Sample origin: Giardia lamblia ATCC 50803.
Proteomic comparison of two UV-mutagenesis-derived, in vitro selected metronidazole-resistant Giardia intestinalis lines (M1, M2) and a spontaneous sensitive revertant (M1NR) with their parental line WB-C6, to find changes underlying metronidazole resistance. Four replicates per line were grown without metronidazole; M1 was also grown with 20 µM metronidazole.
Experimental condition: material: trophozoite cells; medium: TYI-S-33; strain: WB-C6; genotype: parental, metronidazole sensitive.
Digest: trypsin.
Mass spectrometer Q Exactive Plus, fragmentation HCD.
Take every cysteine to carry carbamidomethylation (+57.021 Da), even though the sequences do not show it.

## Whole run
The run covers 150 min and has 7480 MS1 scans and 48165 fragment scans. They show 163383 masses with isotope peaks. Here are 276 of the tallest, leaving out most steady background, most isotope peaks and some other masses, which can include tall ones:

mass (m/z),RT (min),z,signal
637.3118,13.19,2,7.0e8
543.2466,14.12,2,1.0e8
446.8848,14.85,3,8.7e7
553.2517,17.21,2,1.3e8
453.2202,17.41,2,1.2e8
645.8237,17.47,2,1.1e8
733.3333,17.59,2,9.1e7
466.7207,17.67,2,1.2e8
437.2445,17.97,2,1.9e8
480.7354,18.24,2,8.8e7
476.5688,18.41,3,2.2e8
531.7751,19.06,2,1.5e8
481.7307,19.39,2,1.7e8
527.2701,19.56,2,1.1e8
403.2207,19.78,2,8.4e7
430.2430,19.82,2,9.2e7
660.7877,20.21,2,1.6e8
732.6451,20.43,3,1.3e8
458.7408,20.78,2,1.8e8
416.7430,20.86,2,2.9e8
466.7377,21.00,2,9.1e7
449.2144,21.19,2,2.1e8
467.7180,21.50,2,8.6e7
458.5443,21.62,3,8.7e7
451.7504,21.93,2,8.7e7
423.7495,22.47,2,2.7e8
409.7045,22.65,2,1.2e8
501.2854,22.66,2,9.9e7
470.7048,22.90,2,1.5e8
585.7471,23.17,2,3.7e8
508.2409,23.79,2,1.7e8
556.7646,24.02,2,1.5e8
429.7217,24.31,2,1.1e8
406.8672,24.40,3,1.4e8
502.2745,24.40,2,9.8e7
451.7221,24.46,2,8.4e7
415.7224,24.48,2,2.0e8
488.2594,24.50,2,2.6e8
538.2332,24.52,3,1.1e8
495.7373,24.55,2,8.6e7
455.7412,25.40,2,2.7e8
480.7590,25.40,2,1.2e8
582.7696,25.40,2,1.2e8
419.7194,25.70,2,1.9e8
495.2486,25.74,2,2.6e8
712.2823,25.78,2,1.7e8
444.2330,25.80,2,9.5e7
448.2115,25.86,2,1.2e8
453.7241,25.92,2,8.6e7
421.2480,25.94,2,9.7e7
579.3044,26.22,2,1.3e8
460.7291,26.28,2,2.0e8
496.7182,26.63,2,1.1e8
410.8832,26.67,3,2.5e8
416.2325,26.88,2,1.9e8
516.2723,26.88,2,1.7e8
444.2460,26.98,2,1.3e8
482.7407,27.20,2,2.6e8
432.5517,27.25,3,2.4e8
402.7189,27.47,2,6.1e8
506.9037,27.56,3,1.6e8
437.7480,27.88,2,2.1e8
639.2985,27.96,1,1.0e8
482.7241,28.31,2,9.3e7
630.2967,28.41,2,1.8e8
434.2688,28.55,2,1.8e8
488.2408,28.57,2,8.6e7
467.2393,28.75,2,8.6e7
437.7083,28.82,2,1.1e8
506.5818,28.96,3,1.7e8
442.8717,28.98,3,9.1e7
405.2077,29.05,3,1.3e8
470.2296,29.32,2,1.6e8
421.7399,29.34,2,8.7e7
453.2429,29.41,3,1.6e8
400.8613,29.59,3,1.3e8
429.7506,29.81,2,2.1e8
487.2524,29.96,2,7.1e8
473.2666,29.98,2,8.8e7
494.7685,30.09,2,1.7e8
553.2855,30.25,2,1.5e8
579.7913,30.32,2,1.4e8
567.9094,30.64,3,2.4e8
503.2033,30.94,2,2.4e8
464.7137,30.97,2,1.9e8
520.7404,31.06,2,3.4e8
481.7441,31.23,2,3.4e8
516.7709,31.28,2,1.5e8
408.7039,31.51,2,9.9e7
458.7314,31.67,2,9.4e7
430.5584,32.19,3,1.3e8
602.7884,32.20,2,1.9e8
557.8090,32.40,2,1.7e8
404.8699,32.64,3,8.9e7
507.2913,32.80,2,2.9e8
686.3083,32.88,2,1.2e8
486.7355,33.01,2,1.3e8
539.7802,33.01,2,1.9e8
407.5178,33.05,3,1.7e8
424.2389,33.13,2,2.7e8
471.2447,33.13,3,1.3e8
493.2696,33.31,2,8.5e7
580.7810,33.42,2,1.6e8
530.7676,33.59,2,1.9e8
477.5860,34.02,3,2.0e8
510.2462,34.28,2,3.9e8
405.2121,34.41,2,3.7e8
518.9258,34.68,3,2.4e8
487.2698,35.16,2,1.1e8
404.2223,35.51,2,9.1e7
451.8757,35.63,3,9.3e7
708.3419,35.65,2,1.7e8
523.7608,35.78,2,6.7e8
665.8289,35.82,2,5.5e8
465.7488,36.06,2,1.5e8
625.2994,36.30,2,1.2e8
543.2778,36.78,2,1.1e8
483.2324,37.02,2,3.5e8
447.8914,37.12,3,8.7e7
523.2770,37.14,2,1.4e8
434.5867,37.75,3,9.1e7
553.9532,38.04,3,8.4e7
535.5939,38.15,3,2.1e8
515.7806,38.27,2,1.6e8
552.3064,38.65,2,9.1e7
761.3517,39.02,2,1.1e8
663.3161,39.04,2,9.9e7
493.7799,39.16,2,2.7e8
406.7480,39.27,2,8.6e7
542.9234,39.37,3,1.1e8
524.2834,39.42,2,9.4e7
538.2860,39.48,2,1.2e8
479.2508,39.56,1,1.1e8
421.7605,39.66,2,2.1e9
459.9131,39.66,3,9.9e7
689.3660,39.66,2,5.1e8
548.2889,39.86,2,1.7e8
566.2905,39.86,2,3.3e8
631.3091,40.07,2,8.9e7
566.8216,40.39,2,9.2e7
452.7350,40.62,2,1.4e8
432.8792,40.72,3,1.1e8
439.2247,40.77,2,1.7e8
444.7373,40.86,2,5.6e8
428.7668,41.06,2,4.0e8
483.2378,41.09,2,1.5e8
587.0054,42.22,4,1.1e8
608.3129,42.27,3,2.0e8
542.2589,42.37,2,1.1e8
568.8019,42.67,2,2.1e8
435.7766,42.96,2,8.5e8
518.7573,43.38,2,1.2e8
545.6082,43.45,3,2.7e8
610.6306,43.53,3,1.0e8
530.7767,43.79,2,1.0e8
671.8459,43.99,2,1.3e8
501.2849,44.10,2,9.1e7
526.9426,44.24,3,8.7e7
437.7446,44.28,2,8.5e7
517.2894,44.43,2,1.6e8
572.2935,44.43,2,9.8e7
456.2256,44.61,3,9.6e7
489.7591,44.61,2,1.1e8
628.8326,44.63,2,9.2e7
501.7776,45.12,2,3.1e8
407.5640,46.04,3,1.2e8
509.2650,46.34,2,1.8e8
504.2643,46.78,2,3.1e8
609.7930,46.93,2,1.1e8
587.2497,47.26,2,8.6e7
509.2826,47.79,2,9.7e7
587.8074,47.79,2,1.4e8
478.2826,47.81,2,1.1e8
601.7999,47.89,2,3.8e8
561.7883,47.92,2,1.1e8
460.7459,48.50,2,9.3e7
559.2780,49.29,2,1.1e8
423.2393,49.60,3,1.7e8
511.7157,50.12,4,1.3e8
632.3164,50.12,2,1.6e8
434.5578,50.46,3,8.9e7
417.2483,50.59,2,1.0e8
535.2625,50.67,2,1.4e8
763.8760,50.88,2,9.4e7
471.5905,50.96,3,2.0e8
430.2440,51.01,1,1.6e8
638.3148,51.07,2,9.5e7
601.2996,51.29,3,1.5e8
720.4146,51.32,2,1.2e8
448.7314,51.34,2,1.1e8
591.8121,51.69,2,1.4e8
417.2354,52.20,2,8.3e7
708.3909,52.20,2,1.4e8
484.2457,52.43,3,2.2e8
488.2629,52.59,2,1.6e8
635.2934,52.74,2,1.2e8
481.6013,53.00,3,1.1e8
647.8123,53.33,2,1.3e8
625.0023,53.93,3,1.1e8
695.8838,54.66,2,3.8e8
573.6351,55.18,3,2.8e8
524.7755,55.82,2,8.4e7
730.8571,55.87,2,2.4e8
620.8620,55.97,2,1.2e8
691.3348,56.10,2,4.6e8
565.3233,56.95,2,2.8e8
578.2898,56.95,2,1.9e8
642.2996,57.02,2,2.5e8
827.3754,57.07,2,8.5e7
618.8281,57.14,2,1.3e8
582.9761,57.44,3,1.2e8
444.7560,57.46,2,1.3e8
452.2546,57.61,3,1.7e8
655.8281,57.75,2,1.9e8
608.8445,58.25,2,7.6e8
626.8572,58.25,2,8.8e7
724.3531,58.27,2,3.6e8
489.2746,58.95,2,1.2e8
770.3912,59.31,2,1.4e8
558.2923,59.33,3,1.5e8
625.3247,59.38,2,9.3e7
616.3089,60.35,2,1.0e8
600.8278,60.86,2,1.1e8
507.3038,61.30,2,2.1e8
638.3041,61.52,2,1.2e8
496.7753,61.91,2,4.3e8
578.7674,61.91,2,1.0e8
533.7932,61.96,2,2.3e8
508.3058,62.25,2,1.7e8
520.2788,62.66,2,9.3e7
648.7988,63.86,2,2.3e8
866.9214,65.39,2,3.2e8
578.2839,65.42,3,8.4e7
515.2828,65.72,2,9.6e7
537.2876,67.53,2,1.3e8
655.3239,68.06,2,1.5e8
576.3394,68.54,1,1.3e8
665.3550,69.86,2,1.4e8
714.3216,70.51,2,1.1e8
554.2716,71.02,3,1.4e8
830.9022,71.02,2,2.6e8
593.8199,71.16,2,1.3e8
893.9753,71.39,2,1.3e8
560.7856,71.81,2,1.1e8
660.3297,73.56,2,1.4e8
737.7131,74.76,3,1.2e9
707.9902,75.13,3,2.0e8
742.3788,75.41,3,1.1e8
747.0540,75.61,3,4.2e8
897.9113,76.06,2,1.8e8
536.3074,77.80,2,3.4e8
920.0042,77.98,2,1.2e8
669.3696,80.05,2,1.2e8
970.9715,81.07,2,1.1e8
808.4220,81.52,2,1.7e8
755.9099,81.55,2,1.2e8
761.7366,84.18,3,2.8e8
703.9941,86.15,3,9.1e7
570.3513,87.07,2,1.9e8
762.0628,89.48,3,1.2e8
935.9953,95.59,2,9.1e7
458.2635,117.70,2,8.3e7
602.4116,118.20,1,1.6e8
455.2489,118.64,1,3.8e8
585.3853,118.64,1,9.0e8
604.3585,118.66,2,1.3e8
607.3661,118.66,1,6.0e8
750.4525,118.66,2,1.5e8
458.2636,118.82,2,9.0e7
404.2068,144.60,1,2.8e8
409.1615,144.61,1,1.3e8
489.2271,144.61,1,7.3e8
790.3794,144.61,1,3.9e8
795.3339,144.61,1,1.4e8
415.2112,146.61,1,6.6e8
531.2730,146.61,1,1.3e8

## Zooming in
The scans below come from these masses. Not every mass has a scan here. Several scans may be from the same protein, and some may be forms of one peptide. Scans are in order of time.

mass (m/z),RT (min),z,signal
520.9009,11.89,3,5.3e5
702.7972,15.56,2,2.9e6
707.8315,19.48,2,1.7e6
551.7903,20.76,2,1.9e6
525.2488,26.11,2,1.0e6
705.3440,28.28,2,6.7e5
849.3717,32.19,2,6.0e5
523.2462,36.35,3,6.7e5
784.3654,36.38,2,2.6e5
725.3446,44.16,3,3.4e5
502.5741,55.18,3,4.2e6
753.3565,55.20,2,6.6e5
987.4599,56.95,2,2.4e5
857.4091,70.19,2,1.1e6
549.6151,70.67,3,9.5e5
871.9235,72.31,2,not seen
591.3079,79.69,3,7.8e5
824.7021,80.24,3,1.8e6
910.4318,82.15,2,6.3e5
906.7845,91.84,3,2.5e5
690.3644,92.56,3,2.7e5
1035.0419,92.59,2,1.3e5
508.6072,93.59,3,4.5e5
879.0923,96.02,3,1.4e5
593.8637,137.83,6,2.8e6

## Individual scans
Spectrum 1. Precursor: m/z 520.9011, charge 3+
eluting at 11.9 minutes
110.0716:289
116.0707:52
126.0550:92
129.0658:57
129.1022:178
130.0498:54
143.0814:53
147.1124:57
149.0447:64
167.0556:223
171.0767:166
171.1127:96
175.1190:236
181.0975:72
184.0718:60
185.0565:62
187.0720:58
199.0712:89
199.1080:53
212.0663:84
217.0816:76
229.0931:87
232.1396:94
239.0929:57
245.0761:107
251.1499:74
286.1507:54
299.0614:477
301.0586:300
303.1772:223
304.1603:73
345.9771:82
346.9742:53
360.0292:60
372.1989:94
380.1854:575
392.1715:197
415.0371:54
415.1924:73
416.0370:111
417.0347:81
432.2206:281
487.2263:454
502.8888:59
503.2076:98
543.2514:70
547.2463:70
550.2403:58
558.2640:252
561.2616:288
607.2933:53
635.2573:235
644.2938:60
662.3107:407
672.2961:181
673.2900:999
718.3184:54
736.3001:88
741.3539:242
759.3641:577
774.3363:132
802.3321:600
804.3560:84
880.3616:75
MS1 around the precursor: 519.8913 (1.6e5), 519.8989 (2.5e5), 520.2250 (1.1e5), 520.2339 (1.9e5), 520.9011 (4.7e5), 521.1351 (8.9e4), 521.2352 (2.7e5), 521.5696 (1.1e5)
Call: RSQDADEPTEEQR (firm, 99%)
Source protein: Ubiquitin protein (GL50803_0015270, A8BD41)
Peak assignments: 171.11 [internal-PT-CO], 175.12 [y1], 181.10 [internal-PT-H2O], 187.07 [internal-DA], 199.11 [internal-PT], 217.08 [internal-DE-CO], 245.08 [internal-DE], 286.15 [y2-NH3], 303.18 [y2], 372.20 [b3], 380.19 [y6^2+], 415.19 [y3-NH3], 432.22 [y3], 487.23 [b4], 543.25 [y4-H2O], 558.26 [b5], 561.26 [y4], 644.29 [y5-H2O], 662.31 [y5], 673.29 [b6], 741.35 [y6-H2O], 759.36 [y6], 774.34 [a7], 802.33 [b7]

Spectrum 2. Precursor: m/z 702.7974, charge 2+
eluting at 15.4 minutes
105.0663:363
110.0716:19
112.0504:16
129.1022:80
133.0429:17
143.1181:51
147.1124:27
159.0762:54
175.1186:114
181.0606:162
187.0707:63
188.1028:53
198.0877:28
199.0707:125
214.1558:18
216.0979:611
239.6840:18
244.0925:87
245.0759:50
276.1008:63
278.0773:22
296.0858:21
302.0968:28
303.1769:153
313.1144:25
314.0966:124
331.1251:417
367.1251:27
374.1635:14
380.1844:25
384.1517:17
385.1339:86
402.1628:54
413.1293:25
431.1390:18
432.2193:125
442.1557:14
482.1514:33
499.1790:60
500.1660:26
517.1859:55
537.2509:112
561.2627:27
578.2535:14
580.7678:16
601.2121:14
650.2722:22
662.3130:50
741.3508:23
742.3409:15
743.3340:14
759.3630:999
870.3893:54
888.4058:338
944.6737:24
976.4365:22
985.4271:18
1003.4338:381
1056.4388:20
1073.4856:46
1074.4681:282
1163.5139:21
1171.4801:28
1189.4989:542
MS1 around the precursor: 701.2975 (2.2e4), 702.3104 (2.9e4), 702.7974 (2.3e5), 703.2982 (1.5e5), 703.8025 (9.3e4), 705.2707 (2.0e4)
Relative to scan 1, the neutral mass is about 156.10 Da lighter. The peaks in common include that scan's y1, y2, y3, y4, y5, y6 and y6^2+. Moved by the same mass: that scan's b3 to 216.10 (b2 here), b4 to 331.13 (b3 here), b5 to 402.16 (b4 here), b6 to 517.19 (b5 here).
Call: SQDADEPTEEQR (firm, 99%)
Source protein: Ubiquitin protein (GL50803_0015270, A8BD41)
Peak assignments: 159.08 [internal-DA-CO], 175.12 [y1], 187.07 [internal-DA], 188.10 [a2], 198.09 [b2-H2O], 199.07 [b2-NH3], 216.10 [b2], 244.09 [internal-QD], 245.08 [internal-DE], 302.10 [internal-DAD], 303.18 [y2], 313.11 [b3-H2O], 314.10 [b3-NH3], 331.13 [b3], 380.18 [y6^2+], 384.15 [b4-H2O], 385.13 [b4-NH3], 402.16 [b4], 431.14 [internal-DADE], 432.22 [y3], 499.18 [b5-H2O], 500.17 [b5-NH3], 517.19 [b5], 561.26 [y4], 650.27 [y11-H2O^2+], 662.31 [y5], 741.35 [y6-H2O], 742.34 [y6-NH3], 759.36 [y6], 870.39 [y7-H2O], 888.41 [y7], 985.43 [y8-H2O], 1003.43 [y8], 1074.47 [y9], 1171.48 [y10-H2O], 1189.50 [y10]

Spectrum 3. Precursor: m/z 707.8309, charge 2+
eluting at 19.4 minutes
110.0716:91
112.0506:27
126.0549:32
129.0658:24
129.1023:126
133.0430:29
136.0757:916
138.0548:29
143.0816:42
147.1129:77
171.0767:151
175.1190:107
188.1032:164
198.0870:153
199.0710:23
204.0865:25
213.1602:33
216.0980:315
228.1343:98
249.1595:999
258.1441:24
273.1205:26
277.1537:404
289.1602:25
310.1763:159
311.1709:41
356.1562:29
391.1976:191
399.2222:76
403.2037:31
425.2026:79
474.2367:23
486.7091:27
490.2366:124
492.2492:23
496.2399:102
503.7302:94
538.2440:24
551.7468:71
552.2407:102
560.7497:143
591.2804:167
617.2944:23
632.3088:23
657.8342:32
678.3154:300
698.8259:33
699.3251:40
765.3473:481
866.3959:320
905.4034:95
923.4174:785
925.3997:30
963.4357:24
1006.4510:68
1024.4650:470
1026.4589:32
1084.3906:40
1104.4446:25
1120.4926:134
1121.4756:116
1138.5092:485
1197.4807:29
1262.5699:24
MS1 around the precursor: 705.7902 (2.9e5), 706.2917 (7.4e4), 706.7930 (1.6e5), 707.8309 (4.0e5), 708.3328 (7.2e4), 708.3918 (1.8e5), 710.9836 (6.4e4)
Call: YLNTGTSSTSNNR (firm, 99%)
Source protein: Ubiquitin protein (GL50803_0015270, A8BD41)
Peak assignments: 136.08 [Imm-Y], 175.12 [y1], 188.10 [internal-NT-CO], 198.09 [internal-NT-H2O], 216.10 [internal-NT], 228.13 [internal-LN], 249.16 [a2], 273.12 [internal-NTG], 277.15 [b2], 289.16 [y2], 391.20 [b3], 403.20 [y3], 474.24 [b4-H2O], 490.24 [y4], 492.25 [b4], 503.73 [y10-H2O^2+], 560.75 [y11-H2O^2+], 591.28 [y5], 617.29 [y12-H2O^2+], 632.31 [b6-H2O], 678.32 [y6], 698.83 [parent-H2O^2+], 699.33 [parent-H2O^2+ isotope], 765.35 [y7], 866.40 [y8], 905.40 [y9-H2O], 923.42 [y9], 1006.45 [y10-H2O], 1024.47 [y10], 1120.49 [y11-H2O], 1121.48 [y11-NH3], 1138.51 [y11]

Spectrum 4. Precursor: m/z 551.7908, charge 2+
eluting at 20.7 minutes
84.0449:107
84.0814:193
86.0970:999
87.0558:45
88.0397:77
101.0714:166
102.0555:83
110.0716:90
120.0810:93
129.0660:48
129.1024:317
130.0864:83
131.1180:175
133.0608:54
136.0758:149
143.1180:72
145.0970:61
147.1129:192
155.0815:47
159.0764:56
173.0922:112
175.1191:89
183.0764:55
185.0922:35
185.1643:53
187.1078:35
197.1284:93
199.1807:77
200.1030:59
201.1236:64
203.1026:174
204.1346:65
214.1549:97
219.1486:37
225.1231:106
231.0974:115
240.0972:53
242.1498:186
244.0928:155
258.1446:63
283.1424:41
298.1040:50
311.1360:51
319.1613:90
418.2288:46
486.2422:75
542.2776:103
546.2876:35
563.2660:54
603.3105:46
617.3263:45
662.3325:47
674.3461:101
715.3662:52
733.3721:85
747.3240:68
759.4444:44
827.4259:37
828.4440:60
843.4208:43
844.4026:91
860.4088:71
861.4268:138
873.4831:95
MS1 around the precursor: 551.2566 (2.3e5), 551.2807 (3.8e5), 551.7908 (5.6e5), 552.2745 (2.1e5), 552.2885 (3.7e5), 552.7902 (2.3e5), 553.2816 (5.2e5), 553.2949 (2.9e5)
Call: LQQAVDEATK (firm, 99%)
Source protein: Uncharacterized protein (GL50803_00137712, A8BBV7)
Peak assignments: 84.04 [Imm-E-H2O], 84.08 [Imm-K-NH3], 86.10 [Imm-L/I], 88.04 [Imm-D], 101.07 [Imm-Q], 102.06 [Imm-E], 129.10 [y1-H2O], 130.09 [y1-NH3], 147.11 [y1], 214.15 [a2], 225.12 [b2-NH3], 242.15 [b2], 486.24 [y9-H2O^2+], 563.27 [y5], 662.33 [y6], 715.37 [y7-H2O], 733.37 [y7], 843.42 [y8-H2O], 844.40 [y8-NH3], 861.43 [y8]

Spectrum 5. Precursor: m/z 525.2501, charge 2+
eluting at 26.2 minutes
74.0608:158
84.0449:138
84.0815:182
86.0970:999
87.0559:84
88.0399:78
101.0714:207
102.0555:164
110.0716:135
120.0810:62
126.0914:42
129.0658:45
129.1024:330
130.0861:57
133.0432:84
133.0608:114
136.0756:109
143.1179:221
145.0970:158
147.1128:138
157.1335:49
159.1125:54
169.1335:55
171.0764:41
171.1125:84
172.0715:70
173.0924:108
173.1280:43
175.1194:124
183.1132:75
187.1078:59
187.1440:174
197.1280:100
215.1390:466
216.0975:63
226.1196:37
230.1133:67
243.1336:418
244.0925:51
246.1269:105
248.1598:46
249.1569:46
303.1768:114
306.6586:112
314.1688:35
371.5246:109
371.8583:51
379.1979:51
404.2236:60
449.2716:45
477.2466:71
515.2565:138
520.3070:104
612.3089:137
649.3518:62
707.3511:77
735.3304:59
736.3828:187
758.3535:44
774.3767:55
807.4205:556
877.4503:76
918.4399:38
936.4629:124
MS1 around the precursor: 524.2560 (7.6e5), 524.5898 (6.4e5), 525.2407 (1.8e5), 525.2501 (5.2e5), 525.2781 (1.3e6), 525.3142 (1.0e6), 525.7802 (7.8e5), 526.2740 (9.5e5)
Call: VSQWEDASK (tentative, 55%)
Source protein: Uncharacterized protein (GL50803_00137712, A8BBV7), if the peptide is right
Peak assignments: 84.04 [Imm-E-H2O], 84.08 [Imm-K-NH3], 88.04 [Imm-D], 101.07 [Imm-Q], 102.06 [Imm-E], 129.10 [y1-H2O], 130.09 [y1-NH3], 147.11 [y1], 159.11 [a2], 187.11 [b2], 735.33 [y6]

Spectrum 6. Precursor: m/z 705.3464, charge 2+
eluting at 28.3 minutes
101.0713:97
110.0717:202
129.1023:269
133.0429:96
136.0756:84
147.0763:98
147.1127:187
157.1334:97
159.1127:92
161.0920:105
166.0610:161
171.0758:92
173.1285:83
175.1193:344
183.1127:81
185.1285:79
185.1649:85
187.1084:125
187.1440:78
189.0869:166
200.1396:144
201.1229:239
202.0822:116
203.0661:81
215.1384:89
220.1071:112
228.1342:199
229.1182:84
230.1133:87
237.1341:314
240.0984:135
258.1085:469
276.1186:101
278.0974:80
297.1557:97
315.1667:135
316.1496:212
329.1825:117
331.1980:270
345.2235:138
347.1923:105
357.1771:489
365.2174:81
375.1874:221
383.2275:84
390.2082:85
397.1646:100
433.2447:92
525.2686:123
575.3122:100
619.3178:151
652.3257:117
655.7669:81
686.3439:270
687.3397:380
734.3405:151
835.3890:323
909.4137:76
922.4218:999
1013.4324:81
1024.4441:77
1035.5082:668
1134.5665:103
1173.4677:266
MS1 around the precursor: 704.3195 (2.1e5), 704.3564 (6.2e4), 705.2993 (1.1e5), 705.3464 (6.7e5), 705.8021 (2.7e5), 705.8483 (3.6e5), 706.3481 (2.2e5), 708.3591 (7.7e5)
Call: TSSVISTDTQGASR (firm, 99%)
Source protein: Uncharacterized protein (GL50803_00137712, A8BBV7)
Peak assignments: 101.07 [Imm-Q], 159.11 [internal-SV-CO], 161.09 [a2], 171.08 [b2-H2O], 173.13 [internal-IS-CO], 175.12 [y1], 183.11 [internal-IS-H2O], 187.11 [internal-SV], 189.09 [b2], 201.12 [internal-IS], 230.11 [internal-TQ], 258.11 [b3-H2O], 276.12 [b3], 347.19 [a4], 357.18 [b4-H2O], 375.19 [b4], 390.21 [y4], 575.31 [b6], 619.32 [y6], 734.34 [y7], 835.39 [y8], 922.42 [y9], 1035.51 [y10], 1134.57 [y11]

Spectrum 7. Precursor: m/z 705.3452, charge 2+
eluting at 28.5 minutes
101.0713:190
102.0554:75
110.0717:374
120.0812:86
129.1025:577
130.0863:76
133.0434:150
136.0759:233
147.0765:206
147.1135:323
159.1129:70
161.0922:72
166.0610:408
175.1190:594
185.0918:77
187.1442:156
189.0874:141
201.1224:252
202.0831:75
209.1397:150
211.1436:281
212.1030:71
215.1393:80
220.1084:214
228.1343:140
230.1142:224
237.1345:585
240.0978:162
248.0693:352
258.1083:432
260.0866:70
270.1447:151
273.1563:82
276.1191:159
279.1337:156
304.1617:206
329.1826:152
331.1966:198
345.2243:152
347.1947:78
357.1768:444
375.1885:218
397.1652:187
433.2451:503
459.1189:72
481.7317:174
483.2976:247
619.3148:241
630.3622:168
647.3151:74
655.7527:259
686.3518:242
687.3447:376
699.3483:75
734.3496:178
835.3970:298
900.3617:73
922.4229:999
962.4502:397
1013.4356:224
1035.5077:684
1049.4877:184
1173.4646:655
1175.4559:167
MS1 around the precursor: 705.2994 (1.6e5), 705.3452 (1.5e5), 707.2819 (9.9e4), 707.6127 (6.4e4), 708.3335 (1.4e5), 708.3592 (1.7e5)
The same precursor as scan 6 and at about the same time. The peaks in common include scan 6's b3, b4, y1, y6, y7, y8, y9 and y10.
Call: TSSVISTDTQGASR (firm, 99%)
Source protein: Uncharacterized protein (GL50803_00137712, A8BBV7)
Peak assignments: 101.07 [Imm-Q], 161.09 [a2], 175.12 [y1], 189.09 [b2], 258.11 [b3-H2O], 276.12 [b3], 347.19 [a4], 357.18 [b4-H2O], 375.19 [b4], 619.31 [y6], 734.35 [y7], 835.40 [y8], 922.42 [y9], 1035.51 [y10]

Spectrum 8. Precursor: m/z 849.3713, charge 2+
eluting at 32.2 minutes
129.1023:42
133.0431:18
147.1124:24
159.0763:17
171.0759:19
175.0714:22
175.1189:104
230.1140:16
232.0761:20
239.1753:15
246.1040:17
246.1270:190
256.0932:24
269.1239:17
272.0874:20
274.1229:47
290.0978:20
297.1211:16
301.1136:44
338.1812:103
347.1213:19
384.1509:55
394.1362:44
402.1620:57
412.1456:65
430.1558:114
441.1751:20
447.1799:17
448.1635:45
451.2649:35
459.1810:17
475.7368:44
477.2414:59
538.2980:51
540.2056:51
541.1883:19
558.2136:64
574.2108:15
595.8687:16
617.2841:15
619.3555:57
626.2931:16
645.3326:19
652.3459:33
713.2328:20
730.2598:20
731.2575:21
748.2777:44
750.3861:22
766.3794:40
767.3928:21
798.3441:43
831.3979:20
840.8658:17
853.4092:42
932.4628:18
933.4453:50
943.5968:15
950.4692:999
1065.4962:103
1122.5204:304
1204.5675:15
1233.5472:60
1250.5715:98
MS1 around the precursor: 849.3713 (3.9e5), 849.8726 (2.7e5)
Call: SSDGTQGDPSNNSIYR (firm, 99%)
Source protein: Uncharacterized protein (GL50803_00137712, A8BBV7)
Peak assignments: 159.08 [internal-GT], 175.07 [b2], 175.12 [y1], 230.11 [internal-TQ], 272.09 [b3-H2O], 290.10 [b3], 301.11 [internal-QGD], 338.18 [y2], 347.12 [b4], 402.16 [internal-DGTQ], 430.16 [b5-H2O], 448.16 [b5], 451.26 [y3], 475.74 [y8^2+], 538.30 [y4], 558.21 [b6-H2O], 617.28 [y11-NH3^2+], 652.35 [y5], 730.26 [b8-H2O], 731.26 [b8-NH3], 748.28 [b8], 766.38 [y6], 840.87 [parent-NH3^2+], 853.41 [y7], 932.46 [y8-H2O], 933.45 [y8-NH3], 950.47 [y8], 1065.50 [y9], 1122.52 [y10], 1233.55 [y11-NH3], 1250.57 [y11]

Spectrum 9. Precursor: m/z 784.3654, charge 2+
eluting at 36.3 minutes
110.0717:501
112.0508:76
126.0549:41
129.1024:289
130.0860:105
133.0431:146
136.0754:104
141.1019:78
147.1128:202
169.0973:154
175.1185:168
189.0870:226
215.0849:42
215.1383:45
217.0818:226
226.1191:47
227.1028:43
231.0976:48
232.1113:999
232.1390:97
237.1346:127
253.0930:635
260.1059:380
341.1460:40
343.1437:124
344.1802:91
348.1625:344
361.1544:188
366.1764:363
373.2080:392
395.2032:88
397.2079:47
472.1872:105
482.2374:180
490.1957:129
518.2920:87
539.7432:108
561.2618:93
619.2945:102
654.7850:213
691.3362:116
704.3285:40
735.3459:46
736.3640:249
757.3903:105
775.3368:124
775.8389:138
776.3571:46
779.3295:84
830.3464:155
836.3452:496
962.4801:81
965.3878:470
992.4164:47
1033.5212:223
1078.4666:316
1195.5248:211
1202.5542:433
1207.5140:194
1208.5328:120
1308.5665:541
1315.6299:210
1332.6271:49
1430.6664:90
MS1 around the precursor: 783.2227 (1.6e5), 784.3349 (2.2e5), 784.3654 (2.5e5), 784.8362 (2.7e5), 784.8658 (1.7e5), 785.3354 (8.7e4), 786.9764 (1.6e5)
Call: HDLPLDNSSTDPEK (firm, 99%)
Source protein: Uncharacterized protein (GL50803_00137712, A8BBV7)
Peak assignments: 110.07 [Imm-H], 129.10 [y1-H2O], 130.09 [y1-NH3], 147.11 [y1], 253.09 [b2], 348.16 [b3-H2O], 366.18 [b3], 373.21 [y3], 691.34 [b6], 992.42 [y9], 1195.52 [b11], 1202.55 [y11], 1315.63 [y12], 1430.67 [y13]

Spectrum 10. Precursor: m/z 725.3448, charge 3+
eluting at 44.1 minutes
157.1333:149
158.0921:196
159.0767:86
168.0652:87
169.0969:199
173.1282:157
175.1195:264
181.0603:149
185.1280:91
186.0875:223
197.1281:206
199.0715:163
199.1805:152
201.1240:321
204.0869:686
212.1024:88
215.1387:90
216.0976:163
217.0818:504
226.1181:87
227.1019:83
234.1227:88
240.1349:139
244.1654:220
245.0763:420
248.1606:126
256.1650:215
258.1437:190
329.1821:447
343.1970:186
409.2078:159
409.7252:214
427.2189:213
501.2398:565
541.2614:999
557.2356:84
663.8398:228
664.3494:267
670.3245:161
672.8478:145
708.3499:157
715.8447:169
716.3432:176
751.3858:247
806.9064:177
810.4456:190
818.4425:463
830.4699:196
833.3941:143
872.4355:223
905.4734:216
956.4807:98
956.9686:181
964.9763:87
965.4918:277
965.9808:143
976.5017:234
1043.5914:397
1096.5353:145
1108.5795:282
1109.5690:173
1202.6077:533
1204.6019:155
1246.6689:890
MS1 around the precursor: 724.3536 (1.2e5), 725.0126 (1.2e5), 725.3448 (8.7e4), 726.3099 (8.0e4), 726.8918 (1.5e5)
Call: DEGQNQGNKPEASPSCLLTK isolated at M+1 (good, 90%)
Source protein: Uncharacterized protein (GL50803_00137712, A8BBV7)
Peak assignments: 217.08 [a2], 245.08 [b2], 248.16 [y2], 409.73 [y7^2+], 751.39 [y14^2+], 806.91 [y15-NH3^2+], 818.44 [y7], 872.44 [y16^2+], 905.47 [y8], 964.98 [y18^2+], 1202.61 [y11]

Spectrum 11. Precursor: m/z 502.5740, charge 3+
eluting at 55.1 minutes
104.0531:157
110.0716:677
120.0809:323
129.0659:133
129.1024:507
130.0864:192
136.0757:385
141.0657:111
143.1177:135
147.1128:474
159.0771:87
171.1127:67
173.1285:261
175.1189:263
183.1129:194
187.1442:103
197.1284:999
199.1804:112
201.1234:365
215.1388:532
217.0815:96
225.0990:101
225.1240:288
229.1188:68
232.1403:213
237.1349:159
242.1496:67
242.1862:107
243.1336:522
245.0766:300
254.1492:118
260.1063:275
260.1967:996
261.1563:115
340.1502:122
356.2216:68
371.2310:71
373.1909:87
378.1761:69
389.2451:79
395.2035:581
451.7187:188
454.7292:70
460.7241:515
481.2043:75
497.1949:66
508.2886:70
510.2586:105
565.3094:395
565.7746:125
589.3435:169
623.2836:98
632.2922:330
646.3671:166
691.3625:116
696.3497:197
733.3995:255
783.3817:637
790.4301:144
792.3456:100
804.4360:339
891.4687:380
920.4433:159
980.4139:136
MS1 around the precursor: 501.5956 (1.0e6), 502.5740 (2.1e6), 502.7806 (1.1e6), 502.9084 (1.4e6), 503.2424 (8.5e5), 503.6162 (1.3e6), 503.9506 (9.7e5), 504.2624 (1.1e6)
Call: ELDEVHSMGIYGR (firm, 99%)
Source protein: Ubiquitin protein (GL50803_0015270, A8BD41)
Peak assignments: 104.05 [Imm-M], 110.07 [Imm-H], 136.08 [Imm-Y], 143.12 [internal-GI-CO], 171.11 [internal-GI], 175.12 [y1], 201.12 [internal-LD-CO], 215.14 [a2], 217.08 [internal-DE-CO], 225.10 [internal-HS], 225.12 [b2-H2O], 229.12 [internal-LD], 232.14 [y2], 237.13 [internal-VH], 243.13 [b2], 245.08 [internal-DE], 340.15 [b3-H2O], 378.18 [y3-NH3], 395.20 [y3], 451.72 [y8-H2O^2+], 460.72 [y8^2+], 481.20 [internal-DEVH], 508.29 [y4], 510.26 [y9^2+], 565.31 [y5], 565.77 [y10-H2O^2+], 623.28 [y11-H2O^2+], 632.29 [y11^2+], 696.35 [y6], 783.38 [y7], 792.35 [b7-H2O], 920.44 [y8], 980.41 [b9-H2O]

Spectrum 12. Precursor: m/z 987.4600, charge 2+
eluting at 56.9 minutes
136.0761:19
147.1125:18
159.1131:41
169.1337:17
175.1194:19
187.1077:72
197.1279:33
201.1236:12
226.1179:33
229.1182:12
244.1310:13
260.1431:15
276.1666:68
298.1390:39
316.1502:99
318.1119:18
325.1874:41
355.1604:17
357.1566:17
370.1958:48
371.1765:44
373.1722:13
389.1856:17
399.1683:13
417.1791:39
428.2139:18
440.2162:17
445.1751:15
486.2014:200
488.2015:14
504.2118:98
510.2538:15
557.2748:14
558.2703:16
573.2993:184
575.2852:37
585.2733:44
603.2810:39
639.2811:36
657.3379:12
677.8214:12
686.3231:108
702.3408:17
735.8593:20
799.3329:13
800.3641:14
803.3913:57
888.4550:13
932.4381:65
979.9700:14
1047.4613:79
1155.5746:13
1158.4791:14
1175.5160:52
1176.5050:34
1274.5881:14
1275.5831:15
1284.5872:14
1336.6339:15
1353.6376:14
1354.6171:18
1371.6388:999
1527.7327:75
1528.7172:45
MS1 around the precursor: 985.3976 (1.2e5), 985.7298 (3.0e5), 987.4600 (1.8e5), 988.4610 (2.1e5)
Call: SVEMGVPVQDETEPAETR (firm, 99%)
Source protein: Uncharacterized protein (GL50803_00137712, A8BBV7)
Peak assignments: 159.11 [a2], 169.13 [internal-VP-CO], 175.12 [y1], 187.11 [b2], 197.13 [internal-VP], 201.12 [internal-VE-CO], 229.12 [internal-VE], 276.17 [y2], 298.14 [b3-H2O], 316.15 [b3], 318.11 [internal-EMG], 325.19 [internal-PVQ], 417.18 [internal-VEMG], 440.22 [internal-PVQD], 486.20 [b5-H2O], 504.21 [b5], 573.30 [y5], 575.29 [a6], 585.27 [b6-H2O], 603.28 [b6], 686.32 [y12^2+], 702.34 [y6], 735.86 [y13^2+], 803.39 [y7], 932.44 [y8], 1047.46 [y9], 1175.52 [y10], 1274.59 [y11], 1275.58 [y11 isotope], 1353.64 [y12-H2O], 1354.62 [y12-NH3], 1371.64 [y12], 1527.73 [y14]

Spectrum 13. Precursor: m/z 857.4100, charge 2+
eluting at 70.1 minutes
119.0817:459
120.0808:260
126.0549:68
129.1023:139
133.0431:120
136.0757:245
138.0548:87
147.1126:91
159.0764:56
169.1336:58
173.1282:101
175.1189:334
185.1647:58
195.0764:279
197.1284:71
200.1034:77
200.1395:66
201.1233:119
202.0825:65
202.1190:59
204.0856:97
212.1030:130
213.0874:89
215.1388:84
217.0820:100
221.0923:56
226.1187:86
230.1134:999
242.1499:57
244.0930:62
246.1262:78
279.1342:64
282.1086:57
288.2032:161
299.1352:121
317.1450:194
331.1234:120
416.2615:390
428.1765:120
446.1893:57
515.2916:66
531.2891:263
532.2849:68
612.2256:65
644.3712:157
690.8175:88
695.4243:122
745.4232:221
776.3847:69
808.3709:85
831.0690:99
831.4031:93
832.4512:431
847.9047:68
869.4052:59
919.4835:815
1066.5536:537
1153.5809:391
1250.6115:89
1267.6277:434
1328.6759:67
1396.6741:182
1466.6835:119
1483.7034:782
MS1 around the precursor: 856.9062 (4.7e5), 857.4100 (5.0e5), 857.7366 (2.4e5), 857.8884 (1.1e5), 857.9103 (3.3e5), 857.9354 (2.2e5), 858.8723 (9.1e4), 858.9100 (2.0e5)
Call: TQSENSFSSTLDQLR isolated at M+1 (firm, 99%)
Source protein: Ubiquitin protein (GL50803_0015270, A8BD41)
Peak assignments: 120.08 [Imm-F], 175.12 [y1], 197.13 [internal-TL-H2O], 202.08 [internal-NS], 202.12 [a2], 212.10 [b2-H2O], 213.09 [b2-NH3], 215.14 [internal-TL], 217.08 [internal-SE], 230.11 [b2], 242.15 [internal-QL], 244.09 [internal-EN], 288.20 [y2], 299.14 [b3-H2O], 317.15 [b3], 331.12 [internal-SEN], 416.26 [y3], 428.18 [b4-H2O], 446.19 [b4], 531.29 [y4], 644.37 [y5], 745.42 [y6], 832.45 [y7], 847.90 [parent-H2O^2+], 919.48 [y8], 1066.55 [y9], 1153.58 [y10], 1250.61 [y11-NH3], 1267.63 [y11], 1396.67 [y12], 1466.68 [y13-NH3], 1483.70 [y13]

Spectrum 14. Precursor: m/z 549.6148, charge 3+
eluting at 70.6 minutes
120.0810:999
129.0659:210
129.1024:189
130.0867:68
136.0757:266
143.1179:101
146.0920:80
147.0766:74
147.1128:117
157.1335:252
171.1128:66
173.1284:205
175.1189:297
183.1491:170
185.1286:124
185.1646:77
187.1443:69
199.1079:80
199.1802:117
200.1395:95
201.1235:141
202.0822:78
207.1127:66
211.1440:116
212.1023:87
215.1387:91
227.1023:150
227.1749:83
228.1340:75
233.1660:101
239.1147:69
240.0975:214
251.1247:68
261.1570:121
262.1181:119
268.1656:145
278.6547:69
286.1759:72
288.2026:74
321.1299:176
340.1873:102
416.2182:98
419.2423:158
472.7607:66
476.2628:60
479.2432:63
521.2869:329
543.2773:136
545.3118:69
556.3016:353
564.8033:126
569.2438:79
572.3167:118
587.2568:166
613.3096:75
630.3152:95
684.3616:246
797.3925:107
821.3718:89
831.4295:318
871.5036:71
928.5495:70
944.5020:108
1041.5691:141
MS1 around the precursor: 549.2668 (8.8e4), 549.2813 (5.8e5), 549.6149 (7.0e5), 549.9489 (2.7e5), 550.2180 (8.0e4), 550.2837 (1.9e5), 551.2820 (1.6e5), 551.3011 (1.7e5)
Call: QQFNSPLFQHMIR isolated at M+1 (firm, 99%)
Source protein: Ubiquitin protein (GL50803_0015270, A8BD41)
Peak assignments: 120.08 [Imm-F], 175.12 [y1], 183.15 [internal-PL-CO], 202.08 [internal-NS], 211.14 [internal-PL], 239.11 [b2-H2O], 240.10 [b2-NH3], 262.12 [internal-FN], 278.65 [y4^2+], 288.20 [y2], 416.22 [y6^2+], 419.24 [y3], 472.76 [y7^2+], 521.29 [y8^2+], 543.28 [parent-H2O^3+], 556.30 [y4], 564.80 [y9^2+], 587.26 [b5-H2O], 613.31 [y10-NH3^2+], 684.36 [y5], 797.39 [b7-H2O], 831.43 [y6], 1041.57 [y8]

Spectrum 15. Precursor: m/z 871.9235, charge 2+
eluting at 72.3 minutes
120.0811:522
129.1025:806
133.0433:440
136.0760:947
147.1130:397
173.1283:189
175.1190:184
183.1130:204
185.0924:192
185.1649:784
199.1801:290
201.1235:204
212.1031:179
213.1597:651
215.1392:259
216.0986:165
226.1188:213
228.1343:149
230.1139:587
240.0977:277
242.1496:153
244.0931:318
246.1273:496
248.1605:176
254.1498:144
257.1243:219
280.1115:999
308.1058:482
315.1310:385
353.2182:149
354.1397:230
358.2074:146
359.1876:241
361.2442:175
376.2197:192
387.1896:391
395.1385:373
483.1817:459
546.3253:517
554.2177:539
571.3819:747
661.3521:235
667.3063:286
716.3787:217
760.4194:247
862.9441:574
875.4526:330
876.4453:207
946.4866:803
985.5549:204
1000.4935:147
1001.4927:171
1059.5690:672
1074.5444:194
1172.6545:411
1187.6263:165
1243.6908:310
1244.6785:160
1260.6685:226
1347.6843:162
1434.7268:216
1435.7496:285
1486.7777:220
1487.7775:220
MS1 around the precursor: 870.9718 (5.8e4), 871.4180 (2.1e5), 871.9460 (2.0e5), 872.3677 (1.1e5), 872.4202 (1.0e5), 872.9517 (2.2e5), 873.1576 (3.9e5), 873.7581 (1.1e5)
Call: CFSSSSTGDLEPLTLK isolated at M+1 (good, 85%)
Source protein: Uncharacterized protein (GL50803_00137712, A8BBV7)
Peak assignments: 120.08 [Imm-F], 129.10 [y1-H2O], 133.04 [a1], 147.11 [y1], 280.11 [a2], 308.11 [b2], 361.24 [y3], 387.19 [internal-TGDL], 395.14 [b3], 571.38 [y5], 985.55 [y9], 1260.67 [y12], 1434.73 [y14]

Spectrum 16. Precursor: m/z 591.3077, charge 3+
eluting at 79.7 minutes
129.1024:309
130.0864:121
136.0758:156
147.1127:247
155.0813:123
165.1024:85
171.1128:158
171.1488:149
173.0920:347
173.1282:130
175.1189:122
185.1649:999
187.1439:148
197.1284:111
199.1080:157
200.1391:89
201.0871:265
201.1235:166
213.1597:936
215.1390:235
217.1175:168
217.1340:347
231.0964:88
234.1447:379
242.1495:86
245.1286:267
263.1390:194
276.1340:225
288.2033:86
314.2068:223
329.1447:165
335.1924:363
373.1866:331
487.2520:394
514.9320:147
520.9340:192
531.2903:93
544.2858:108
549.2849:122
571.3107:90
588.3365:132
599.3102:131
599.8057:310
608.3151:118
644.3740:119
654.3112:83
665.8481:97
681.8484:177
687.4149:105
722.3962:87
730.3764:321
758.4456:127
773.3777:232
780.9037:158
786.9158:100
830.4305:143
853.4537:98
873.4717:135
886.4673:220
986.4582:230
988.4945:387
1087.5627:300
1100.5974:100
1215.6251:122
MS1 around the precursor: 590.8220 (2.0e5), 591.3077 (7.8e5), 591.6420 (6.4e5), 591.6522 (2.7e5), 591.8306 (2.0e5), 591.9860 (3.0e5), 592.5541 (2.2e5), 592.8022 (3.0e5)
Call: AEQLTETILSHLSDSK (firm, 99%)
Source protein: Uncharacterized protein (GL50803_00137712, A8BBV7)
Peak assignments: 129.10 [y1-H2O], 130.09 [y1-NH3], 147.11 [y1], 173.09 [a2], 201.09 [b2], 217.12 [y2-NH3], 234.14 [y2], 314.21 [internal-ILS], 329.14 [b3], 549.28 [y5], 654.31 [b6-H2O], 665.85 [y12^2+], 722.40 [y13^2+], 773.38 [b7], 886.47 [b8], 1100.60 [y10]

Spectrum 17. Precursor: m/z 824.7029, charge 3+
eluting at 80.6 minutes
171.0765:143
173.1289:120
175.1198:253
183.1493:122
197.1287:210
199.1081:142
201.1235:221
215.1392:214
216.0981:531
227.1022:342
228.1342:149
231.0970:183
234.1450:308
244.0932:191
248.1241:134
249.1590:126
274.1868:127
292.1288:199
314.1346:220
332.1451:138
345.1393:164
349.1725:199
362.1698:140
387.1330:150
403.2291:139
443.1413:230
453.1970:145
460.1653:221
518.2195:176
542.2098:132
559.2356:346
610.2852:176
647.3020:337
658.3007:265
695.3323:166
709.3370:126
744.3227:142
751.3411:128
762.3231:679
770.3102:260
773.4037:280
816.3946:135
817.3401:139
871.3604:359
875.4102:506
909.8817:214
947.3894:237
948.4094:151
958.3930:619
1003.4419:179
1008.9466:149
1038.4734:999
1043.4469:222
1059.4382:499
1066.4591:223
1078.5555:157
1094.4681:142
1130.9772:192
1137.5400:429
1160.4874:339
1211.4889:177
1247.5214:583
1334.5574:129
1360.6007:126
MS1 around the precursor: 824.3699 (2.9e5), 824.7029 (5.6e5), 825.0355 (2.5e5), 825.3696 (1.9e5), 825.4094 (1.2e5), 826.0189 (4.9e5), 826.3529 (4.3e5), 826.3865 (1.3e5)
Call: TETVCPEPEYQVYLDEDEVR isolated at M+1 (firm, 99%)
Source protein: Uncharacterized protein (GL50803_00137712, A8BBV7)
Peak assignments: 175.12 [y1], 231.10 [b2], 274.19 [y2], 314.13 [b3-H2O], 332.15 [b3], 387.13 [internal-CPE], 403.23 [y3], 453.20 [internal-PEPE], 647.30 [y5], 744.32 [y6-H2O], 762.32 [y6], 817.34 [b7], 875.41 [y7], 1038.47 [y8], 1137.54 [y9], 1334.56 [b11]

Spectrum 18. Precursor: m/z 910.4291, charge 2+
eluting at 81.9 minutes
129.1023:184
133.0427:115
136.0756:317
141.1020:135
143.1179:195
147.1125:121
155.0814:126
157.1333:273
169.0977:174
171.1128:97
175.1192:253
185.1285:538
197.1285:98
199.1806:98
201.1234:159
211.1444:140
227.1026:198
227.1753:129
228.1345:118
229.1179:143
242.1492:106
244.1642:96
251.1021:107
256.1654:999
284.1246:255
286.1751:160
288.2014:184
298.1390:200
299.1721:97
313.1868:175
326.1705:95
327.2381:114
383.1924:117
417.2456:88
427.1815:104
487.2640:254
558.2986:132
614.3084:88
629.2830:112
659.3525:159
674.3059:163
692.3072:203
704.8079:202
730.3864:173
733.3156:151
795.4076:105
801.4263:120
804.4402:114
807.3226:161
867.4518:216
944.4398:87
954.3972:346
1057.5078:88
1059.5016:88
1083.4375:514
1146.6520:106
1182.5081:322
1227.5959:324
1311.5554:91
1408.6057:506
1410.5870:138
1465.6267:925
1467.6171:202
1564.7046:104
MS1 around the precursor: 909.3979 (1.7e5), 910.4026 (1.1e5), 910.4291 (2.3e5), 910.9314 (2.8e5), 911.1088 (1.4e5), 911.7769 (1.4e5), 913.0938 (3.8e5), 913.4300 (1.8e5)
Call: ALAVGPEVEFDCDELR (firm, 99%)
Source protein: Uncharacterized protein (GL50803_00137712, A8BBV7)
Peak assignments: 133.04 [Imm-C(cam)], 143.12 [internal-AV-CO], 155.08 [internal-GP], 157.13 [a2], 171.11 [internal-AV], 175.12 [y1], 185.13 [b2], 201.12 [internal-EV-CO], 227.10 [internal-PE], 228.13 [internal-AVG], 229.12 [internal-EV], 256.17 [b3], 284.12 [internal-GPE], 288.20 [y2], 326.17 [internal-PEV], 383.19 [internal-VGPE], 417.25 [y3], 692.31 [y5], 704.81 [y11^2+], 733.32 [y12^2+], 807.32 [y6], 954.40 [y7], 1083.44 [y8], 1182.51 [y9], 1311.56 [y10], 1408.61 [y11], 1465.63 [y12], 1564.70 [y13]

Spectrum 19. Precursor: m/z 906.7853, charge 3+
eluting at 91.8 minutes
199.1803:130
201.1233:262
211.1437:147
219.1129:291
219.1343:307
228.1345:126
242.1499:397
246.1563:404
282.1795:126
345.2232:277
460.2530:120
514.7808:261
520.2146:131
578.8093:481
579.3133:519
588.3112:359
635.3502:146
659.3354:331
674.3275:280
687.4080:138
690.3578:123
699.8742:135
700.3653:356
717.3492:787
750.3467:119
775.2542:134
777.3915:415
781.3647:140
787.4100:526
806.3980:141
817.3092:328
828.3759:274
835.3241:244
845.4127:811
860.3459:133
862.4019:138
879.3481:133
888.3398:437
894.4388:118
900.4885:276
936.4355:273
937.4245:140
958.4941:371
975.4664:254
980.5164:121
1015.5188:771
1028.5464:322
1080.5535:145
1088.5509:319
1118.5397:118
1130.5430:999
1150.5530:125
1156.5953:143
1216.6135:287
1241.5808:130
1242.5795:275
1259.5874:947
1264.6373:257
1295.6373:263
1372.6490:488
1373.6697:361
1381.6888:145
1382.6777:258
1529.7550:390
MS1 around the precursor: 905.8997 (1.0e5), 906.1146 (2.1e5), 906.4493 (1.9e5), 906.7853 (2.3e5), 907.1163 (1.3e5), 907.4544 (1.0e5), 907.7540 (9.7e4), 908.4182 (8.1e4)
Call: GMPPQDHVILQQLEDGLQEQDVAR isolated at M+2 (firm, 99%)
Source protein: Uncharacterized protein (GL50803_00137712, A8BBV7)
Peak assignments: 242.15 [internal-LQ], 246.16 [y2], 345.22 [y3], 460.25 [y4], 588.31 [y5], 674.33 [internal-PPQDHV], 690.36 [internal-PQDHVI], 717.35 [y6], 806.40 [y14-NH3^2+], 828.38 [y7-NH3], 845.41 [y7], 862.40 [b8], 958.49 [y8], 975.47 [b9], 1015.52 [y9], 1088.55 [b10], 1130.54 [y10], 1216.61 [b11], 1241.58 [y11-H2O], 1242.58 [y11-NH3], 1259.59 [y11], 1264.64 [y22^2+], 1372.65 [y12]

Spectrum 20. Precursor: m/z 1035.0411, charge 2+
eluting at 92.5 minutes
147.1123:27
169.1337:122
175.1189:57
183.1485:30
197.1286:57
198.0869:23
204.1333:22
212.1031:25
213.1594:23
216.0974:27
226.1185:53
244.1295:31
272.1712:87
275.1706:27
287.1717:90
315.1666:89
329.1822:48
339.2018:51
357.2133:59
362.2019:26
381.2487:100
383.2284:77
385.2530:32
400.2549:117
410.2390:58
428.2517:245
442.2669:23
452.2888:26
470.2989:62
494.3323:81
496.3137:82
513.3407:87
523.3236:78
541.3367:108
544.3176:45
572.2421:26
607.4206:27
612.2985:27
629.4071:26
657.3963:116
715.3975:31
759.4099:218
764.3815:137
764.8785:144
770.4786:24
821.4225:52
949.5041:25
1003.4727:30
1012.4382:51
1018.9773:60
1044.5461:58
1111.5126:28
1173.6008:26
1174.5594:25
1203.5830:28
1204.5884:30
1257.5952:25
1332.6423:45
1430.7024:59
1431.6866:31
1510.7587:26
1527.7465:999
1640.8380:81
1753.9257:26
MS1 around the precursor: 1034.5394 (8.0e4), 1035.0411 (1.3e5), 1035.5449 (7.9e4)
Call: ASGVLLPGAEESLECGIIPR isolated at M+1 (firm, 99%)
Source protein: Uncharacterized protein (GL50803_00137712, A8BBV7)
Peak assignments: 175.12 [y1], 198.09 [b3-H2O], 213.16 [internal-VL], 216.10 [b3], 226.12 [internal-PGA], 244.13 [internal-SGV], 272.17 [y2], 287.17 [a4], 315.17 [b4], 339.20 [internal-LPGA], 357.21 [internal-SGVL], 381.25 [internal-LLPG], 385.25 [y3], 400.25 [a5], 410.24 [b5-H2O], 428.25 [b5], 513.34 [a6], 523.32 [b6-H2O], 541.34 [b6], 715.40 [y6], 764.38 [y14^2+], 764.88 [y14^2+ isotope], 1044.55 [y9], 1173.60 [y10], 1430.70 [y13], 1527.75 [y14], 1640.84 [y15], 1753.93 [y16]

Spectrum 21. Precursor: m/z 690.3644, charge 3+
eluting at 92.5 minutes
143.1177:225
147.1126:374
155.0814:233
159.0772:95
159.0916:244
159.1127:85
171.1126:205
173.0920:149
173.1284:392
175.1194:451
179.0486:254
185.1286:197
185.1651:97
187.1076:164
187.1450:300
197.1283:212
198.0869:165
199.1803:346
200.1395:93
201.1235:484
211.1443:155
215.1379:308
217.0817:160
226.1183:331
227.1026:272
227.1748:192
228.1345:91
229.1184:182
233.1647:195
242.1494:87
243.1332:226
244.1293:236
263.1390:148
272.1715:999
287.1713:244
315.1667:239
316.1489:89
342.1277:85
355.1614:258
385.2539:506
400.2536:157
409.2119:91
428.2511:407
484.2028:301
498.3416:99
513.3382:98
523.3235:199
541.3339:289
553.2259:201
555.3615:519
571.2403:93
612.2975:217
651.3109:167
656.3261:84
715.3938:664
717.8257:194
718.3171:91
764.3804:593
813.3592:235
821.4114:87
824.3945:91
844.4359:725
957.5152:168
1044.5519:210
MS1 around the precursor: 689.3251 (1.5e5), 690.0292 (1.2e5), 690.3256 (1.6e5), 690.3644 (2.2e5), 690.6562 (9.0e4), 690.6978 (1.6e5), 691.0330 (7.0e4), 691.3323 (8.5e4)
Call: ASGVLLPGAEESLECGIIPR isolated at M+1 (firm, 99%)
Source protein: Uncharacterized protein (GL50803_00137712, A8BBV7)
Peak assignments: 143.12 [internal-GI-CO], 155.08 [internal-PG], 159.08 [b2], 171.11 [internal-GI], 173.13 [internal-SL-CO], 175.12 [y1], 198.09 [b3-H2O], 199.18 [internal-LL-CO], 201.12 [internal-SL], 211.14 [internal-LP], 215.14 [internal-LE-CO], 217.08 [internal-ES], 226.12 [internal-PGA], 227.17 [internal-LL], 243.13 [internal-LE], 244.13 [internal-SGV], 272.17 [y2], 287.17 [a4], 315.17 [b4], 355.16 [internal-PGAE], 385.25 [y3], 400.25 [a5], 428.25 [b5], 484.20 [internal-PGAEE], 498.34 [y4], 513.34 [a6], 523.32 [b6-H2O], 541.33 [b6], 555.36 [y5], 571.24 [internal-PGAEES], 715.39 [y6], 764.38 [y14^2+], 844.44 [y7], 957.52 [y8], 1044.55 [y9]

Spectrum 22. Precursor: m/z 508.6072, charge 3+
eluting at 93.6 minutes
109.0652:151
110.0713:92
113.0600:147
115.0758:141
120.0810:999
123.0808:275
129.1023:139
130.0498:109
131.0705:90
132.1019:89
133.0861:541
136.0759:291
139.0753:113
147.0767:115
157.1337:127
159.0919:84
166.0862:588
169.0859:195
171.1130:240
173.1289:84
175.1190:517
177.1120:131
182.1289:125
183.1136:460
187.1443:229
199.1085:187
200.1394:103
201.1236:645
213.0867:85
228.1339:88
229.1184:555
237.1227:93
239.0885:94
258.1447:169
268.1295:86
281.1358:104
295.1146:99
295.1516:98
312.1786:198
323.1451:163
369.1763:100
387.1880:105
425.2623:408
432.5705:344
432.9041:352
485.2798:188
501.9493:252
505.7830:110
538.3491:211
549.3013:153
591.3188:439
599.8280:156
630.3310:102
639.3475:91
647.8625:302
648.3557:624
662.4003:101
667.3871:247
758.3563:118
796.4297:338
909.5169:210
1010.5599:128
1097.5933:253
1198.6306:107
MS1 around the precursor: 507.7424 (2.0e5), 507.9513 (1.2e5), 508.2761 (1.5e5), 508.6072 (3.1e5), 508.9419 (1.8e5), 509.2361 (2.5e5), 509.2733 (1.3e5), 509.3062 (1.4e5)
Call: IDPTSTLEEILHR (firm, 99%)
Source protein: Uncharacterized protein (GL50803_00137712, A8BBV7)
Peak assignments: 110.07 [Imm-H], 175.12 [y1], 201.12 [a2], 229.12 [b2], 295.15 [y2-NH3], 312.18 [y2], 387.19 [internal-PTST], 425.26 [y3], 432.57 [y11^3+], 432.90 [y11^3+ isotope], 505.78 [y8^2+], 538.35 [y4], 549.30 [y9^2+], 591.32 [y10-NH3^2+], 599.83 [y10^2+], 639.35 [y11-H2O^2+], 648.36 [y11^2+], 667.39 [y5], 796.43 [y6], 909.52 [y7], 1010.56 [y8], 1097.59 [y9], 1198.63 [y10]

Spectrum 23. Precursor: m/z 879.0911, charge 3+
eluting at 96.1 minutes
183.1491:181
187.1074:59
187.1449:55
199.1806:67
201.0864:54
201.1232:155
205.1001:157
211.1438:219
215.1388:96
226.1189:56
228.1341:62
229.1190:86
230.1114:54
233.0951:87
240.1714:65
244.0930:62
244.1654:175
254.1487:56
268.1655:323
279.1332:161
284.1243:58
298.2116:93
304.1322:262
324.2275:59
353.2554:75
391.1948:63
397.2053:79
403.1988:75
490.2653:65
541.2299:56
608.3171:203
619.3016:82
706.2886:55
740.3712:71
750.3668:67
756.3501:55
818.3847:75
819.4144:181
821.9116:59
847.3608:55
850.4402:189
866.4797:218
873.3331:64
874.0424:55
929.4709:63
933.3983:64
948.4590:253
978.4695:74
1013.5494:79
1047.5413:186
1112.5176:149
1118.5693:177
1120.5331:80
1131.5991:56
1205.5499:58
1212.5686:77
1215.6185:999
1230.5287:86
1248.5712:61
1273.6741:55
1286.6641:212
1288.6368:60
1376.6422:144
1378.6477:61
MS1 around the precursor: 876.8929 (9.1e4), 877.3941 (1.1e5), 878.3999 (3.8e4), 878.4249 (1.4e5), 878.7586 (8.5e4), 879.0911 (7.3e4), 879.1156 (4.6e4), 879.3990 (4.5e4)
Call: TMAVTDAGADVESVAPAVESLEVTDR isolated at M+2 (firm, 99%)
Source protein: Uncharacterized protein (GL50803_00137712, A8BBV7)
Peak assignments: 187.11 [internal-SV], 201.12 [internal-VT], 205.10 [a2], 229.12 [internal-VE], 233.10 [b2], 244.09 [internal-DAG], 268.17 [internal-VAP], 304.13 [b3], 391.19 [y3], 397.21 [internal-PAVE], 403.20 [b4], 490.27 [y4], 608.32 [y11^2+], 619.30 [y5], 818.38 [b9], 819.41 [y7], 933.40 [b10], 948.46 [y8], 1047.54 [y9], 1118.57 [y10], 1215.62 [y11], 1230.53 [b13-H2O], 1286.66 [y12]

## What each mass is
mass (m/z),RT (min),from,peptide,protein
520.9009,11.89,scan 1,RSQDADEPTEEQR,Ubiquitin protein (A8BD41)
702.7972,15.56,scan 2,SQDADEPTEEQR,Ubiquitin protein (A8BD41)
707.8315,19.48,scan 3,YLNTGTSSTSNNR,Ubiquitin protein (A8BD41)
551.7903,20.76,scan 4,LQQAVDEATK,Uncharacterized protein (A8BBV7)
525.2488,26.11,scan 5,VSQWEDASK (uncertain),"Uncharacterized protein (A8BBV7), if the peptide is right"
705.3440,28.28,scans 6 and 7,TSSVISTDTQGASR,Uncharacterized protein (A8BBV7)
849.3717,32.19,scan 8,SSDGTQGDPSNNSIYR,Uncharacterized protein (A8BBV7)
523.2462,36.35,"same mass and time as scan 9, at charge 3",HDLPLDNSSTDPEK,Uncharacterized protein (A8BBV7)
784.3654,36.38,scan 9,HDLPLDNSSTDPEK,Uncharacterized protein (A8BBV7)
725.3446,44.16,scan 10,DEGQNQGNKPEASPSCLLTK isolated at M+1,Uncharacterized protein (A8BBV7)
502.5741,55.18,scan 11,ELDEVHSMGIYGR,Ubiquitin protein (A8BD41)
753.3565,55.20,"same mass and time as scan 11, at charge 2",ELDEVHSMGIYGR,Ubiquitin protein (A8BD41)
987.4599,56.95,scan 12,SVEMGVPVQDETEPAETR,Uncharacterized protein (A8BBV7)
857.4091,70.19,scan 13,TQSENSFSSTLDQLR isolated at M+1,Ubiquitin protein (A8BD41)
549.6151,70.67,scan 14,QQFNSPLFQHMIR isolated at M+1,Ubiquitin protein (A8BD41)
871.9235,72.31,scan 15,CFSSSSTGDLEPLTLK isolated at M+1,Uncharacterized protein (A8BBV7)
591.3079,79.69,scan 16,AEQLTETILSHLSDSK,Uncharacterized protein (A8BBV7)
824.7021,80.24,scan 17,TETVCPEPEYQVYLDEDEVR isolated at M+1,Uncharacterized protein (A8BBV7)
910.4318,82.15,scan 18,ALAVGPEVEFDCDELR,Uncharacterized protein (A8BBV7)
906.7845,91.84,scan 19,GMPPQDHVILQQLEDGLQEQDVAR isolated at M+2,Uncharacterized protein (A8BBV7)
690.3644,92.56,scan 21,ASGVLLPGAEESLECGIIPR isolated at M+1,Uncharacterized protein (A8BBV7)
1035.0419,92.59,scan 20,ASGVLLPGAEESLECGIIPR isolated at M+1,Uncharacterized protein (A8BBV7)
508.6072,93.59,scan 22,IDPTSTLEEILHR,Uncharacterized protein (A8BBV7)
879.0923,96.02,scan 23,TMAVTDAGADVESVAPAVESLEVTDR isolated at M+2,Uncharacterized protein (A8BBV7)
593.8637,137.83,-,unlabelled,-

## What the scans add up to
- Scans 1, 2, 3, 11, 13 and 14: 6 peptides of Ubiquitin protein (GL50803_0015270, A8BD41). These scans cover residues 255-267, 385-397, 423-435, 442-456 and 462-474 of its 498 residues.
- Scans 4, 6, 7, 8, 9, 10, 12, 15, 16, 17, 18, 19, 20, 21, 22 and 23: 14 peptides of Uncharacterized protein (GL50803_00137712, A8BBV7). These scans cover residues 207-222, 558-577, 1274-1287, 2122-2137, 2285-2298, 2598-2615, 2784-2793, 2829-2841, 2927-2952, 3299-3318, 4412-4435, 4632-4647, 4866-4885 and 4961-4976 of its 6458 residues. Scan 5 may belong here too.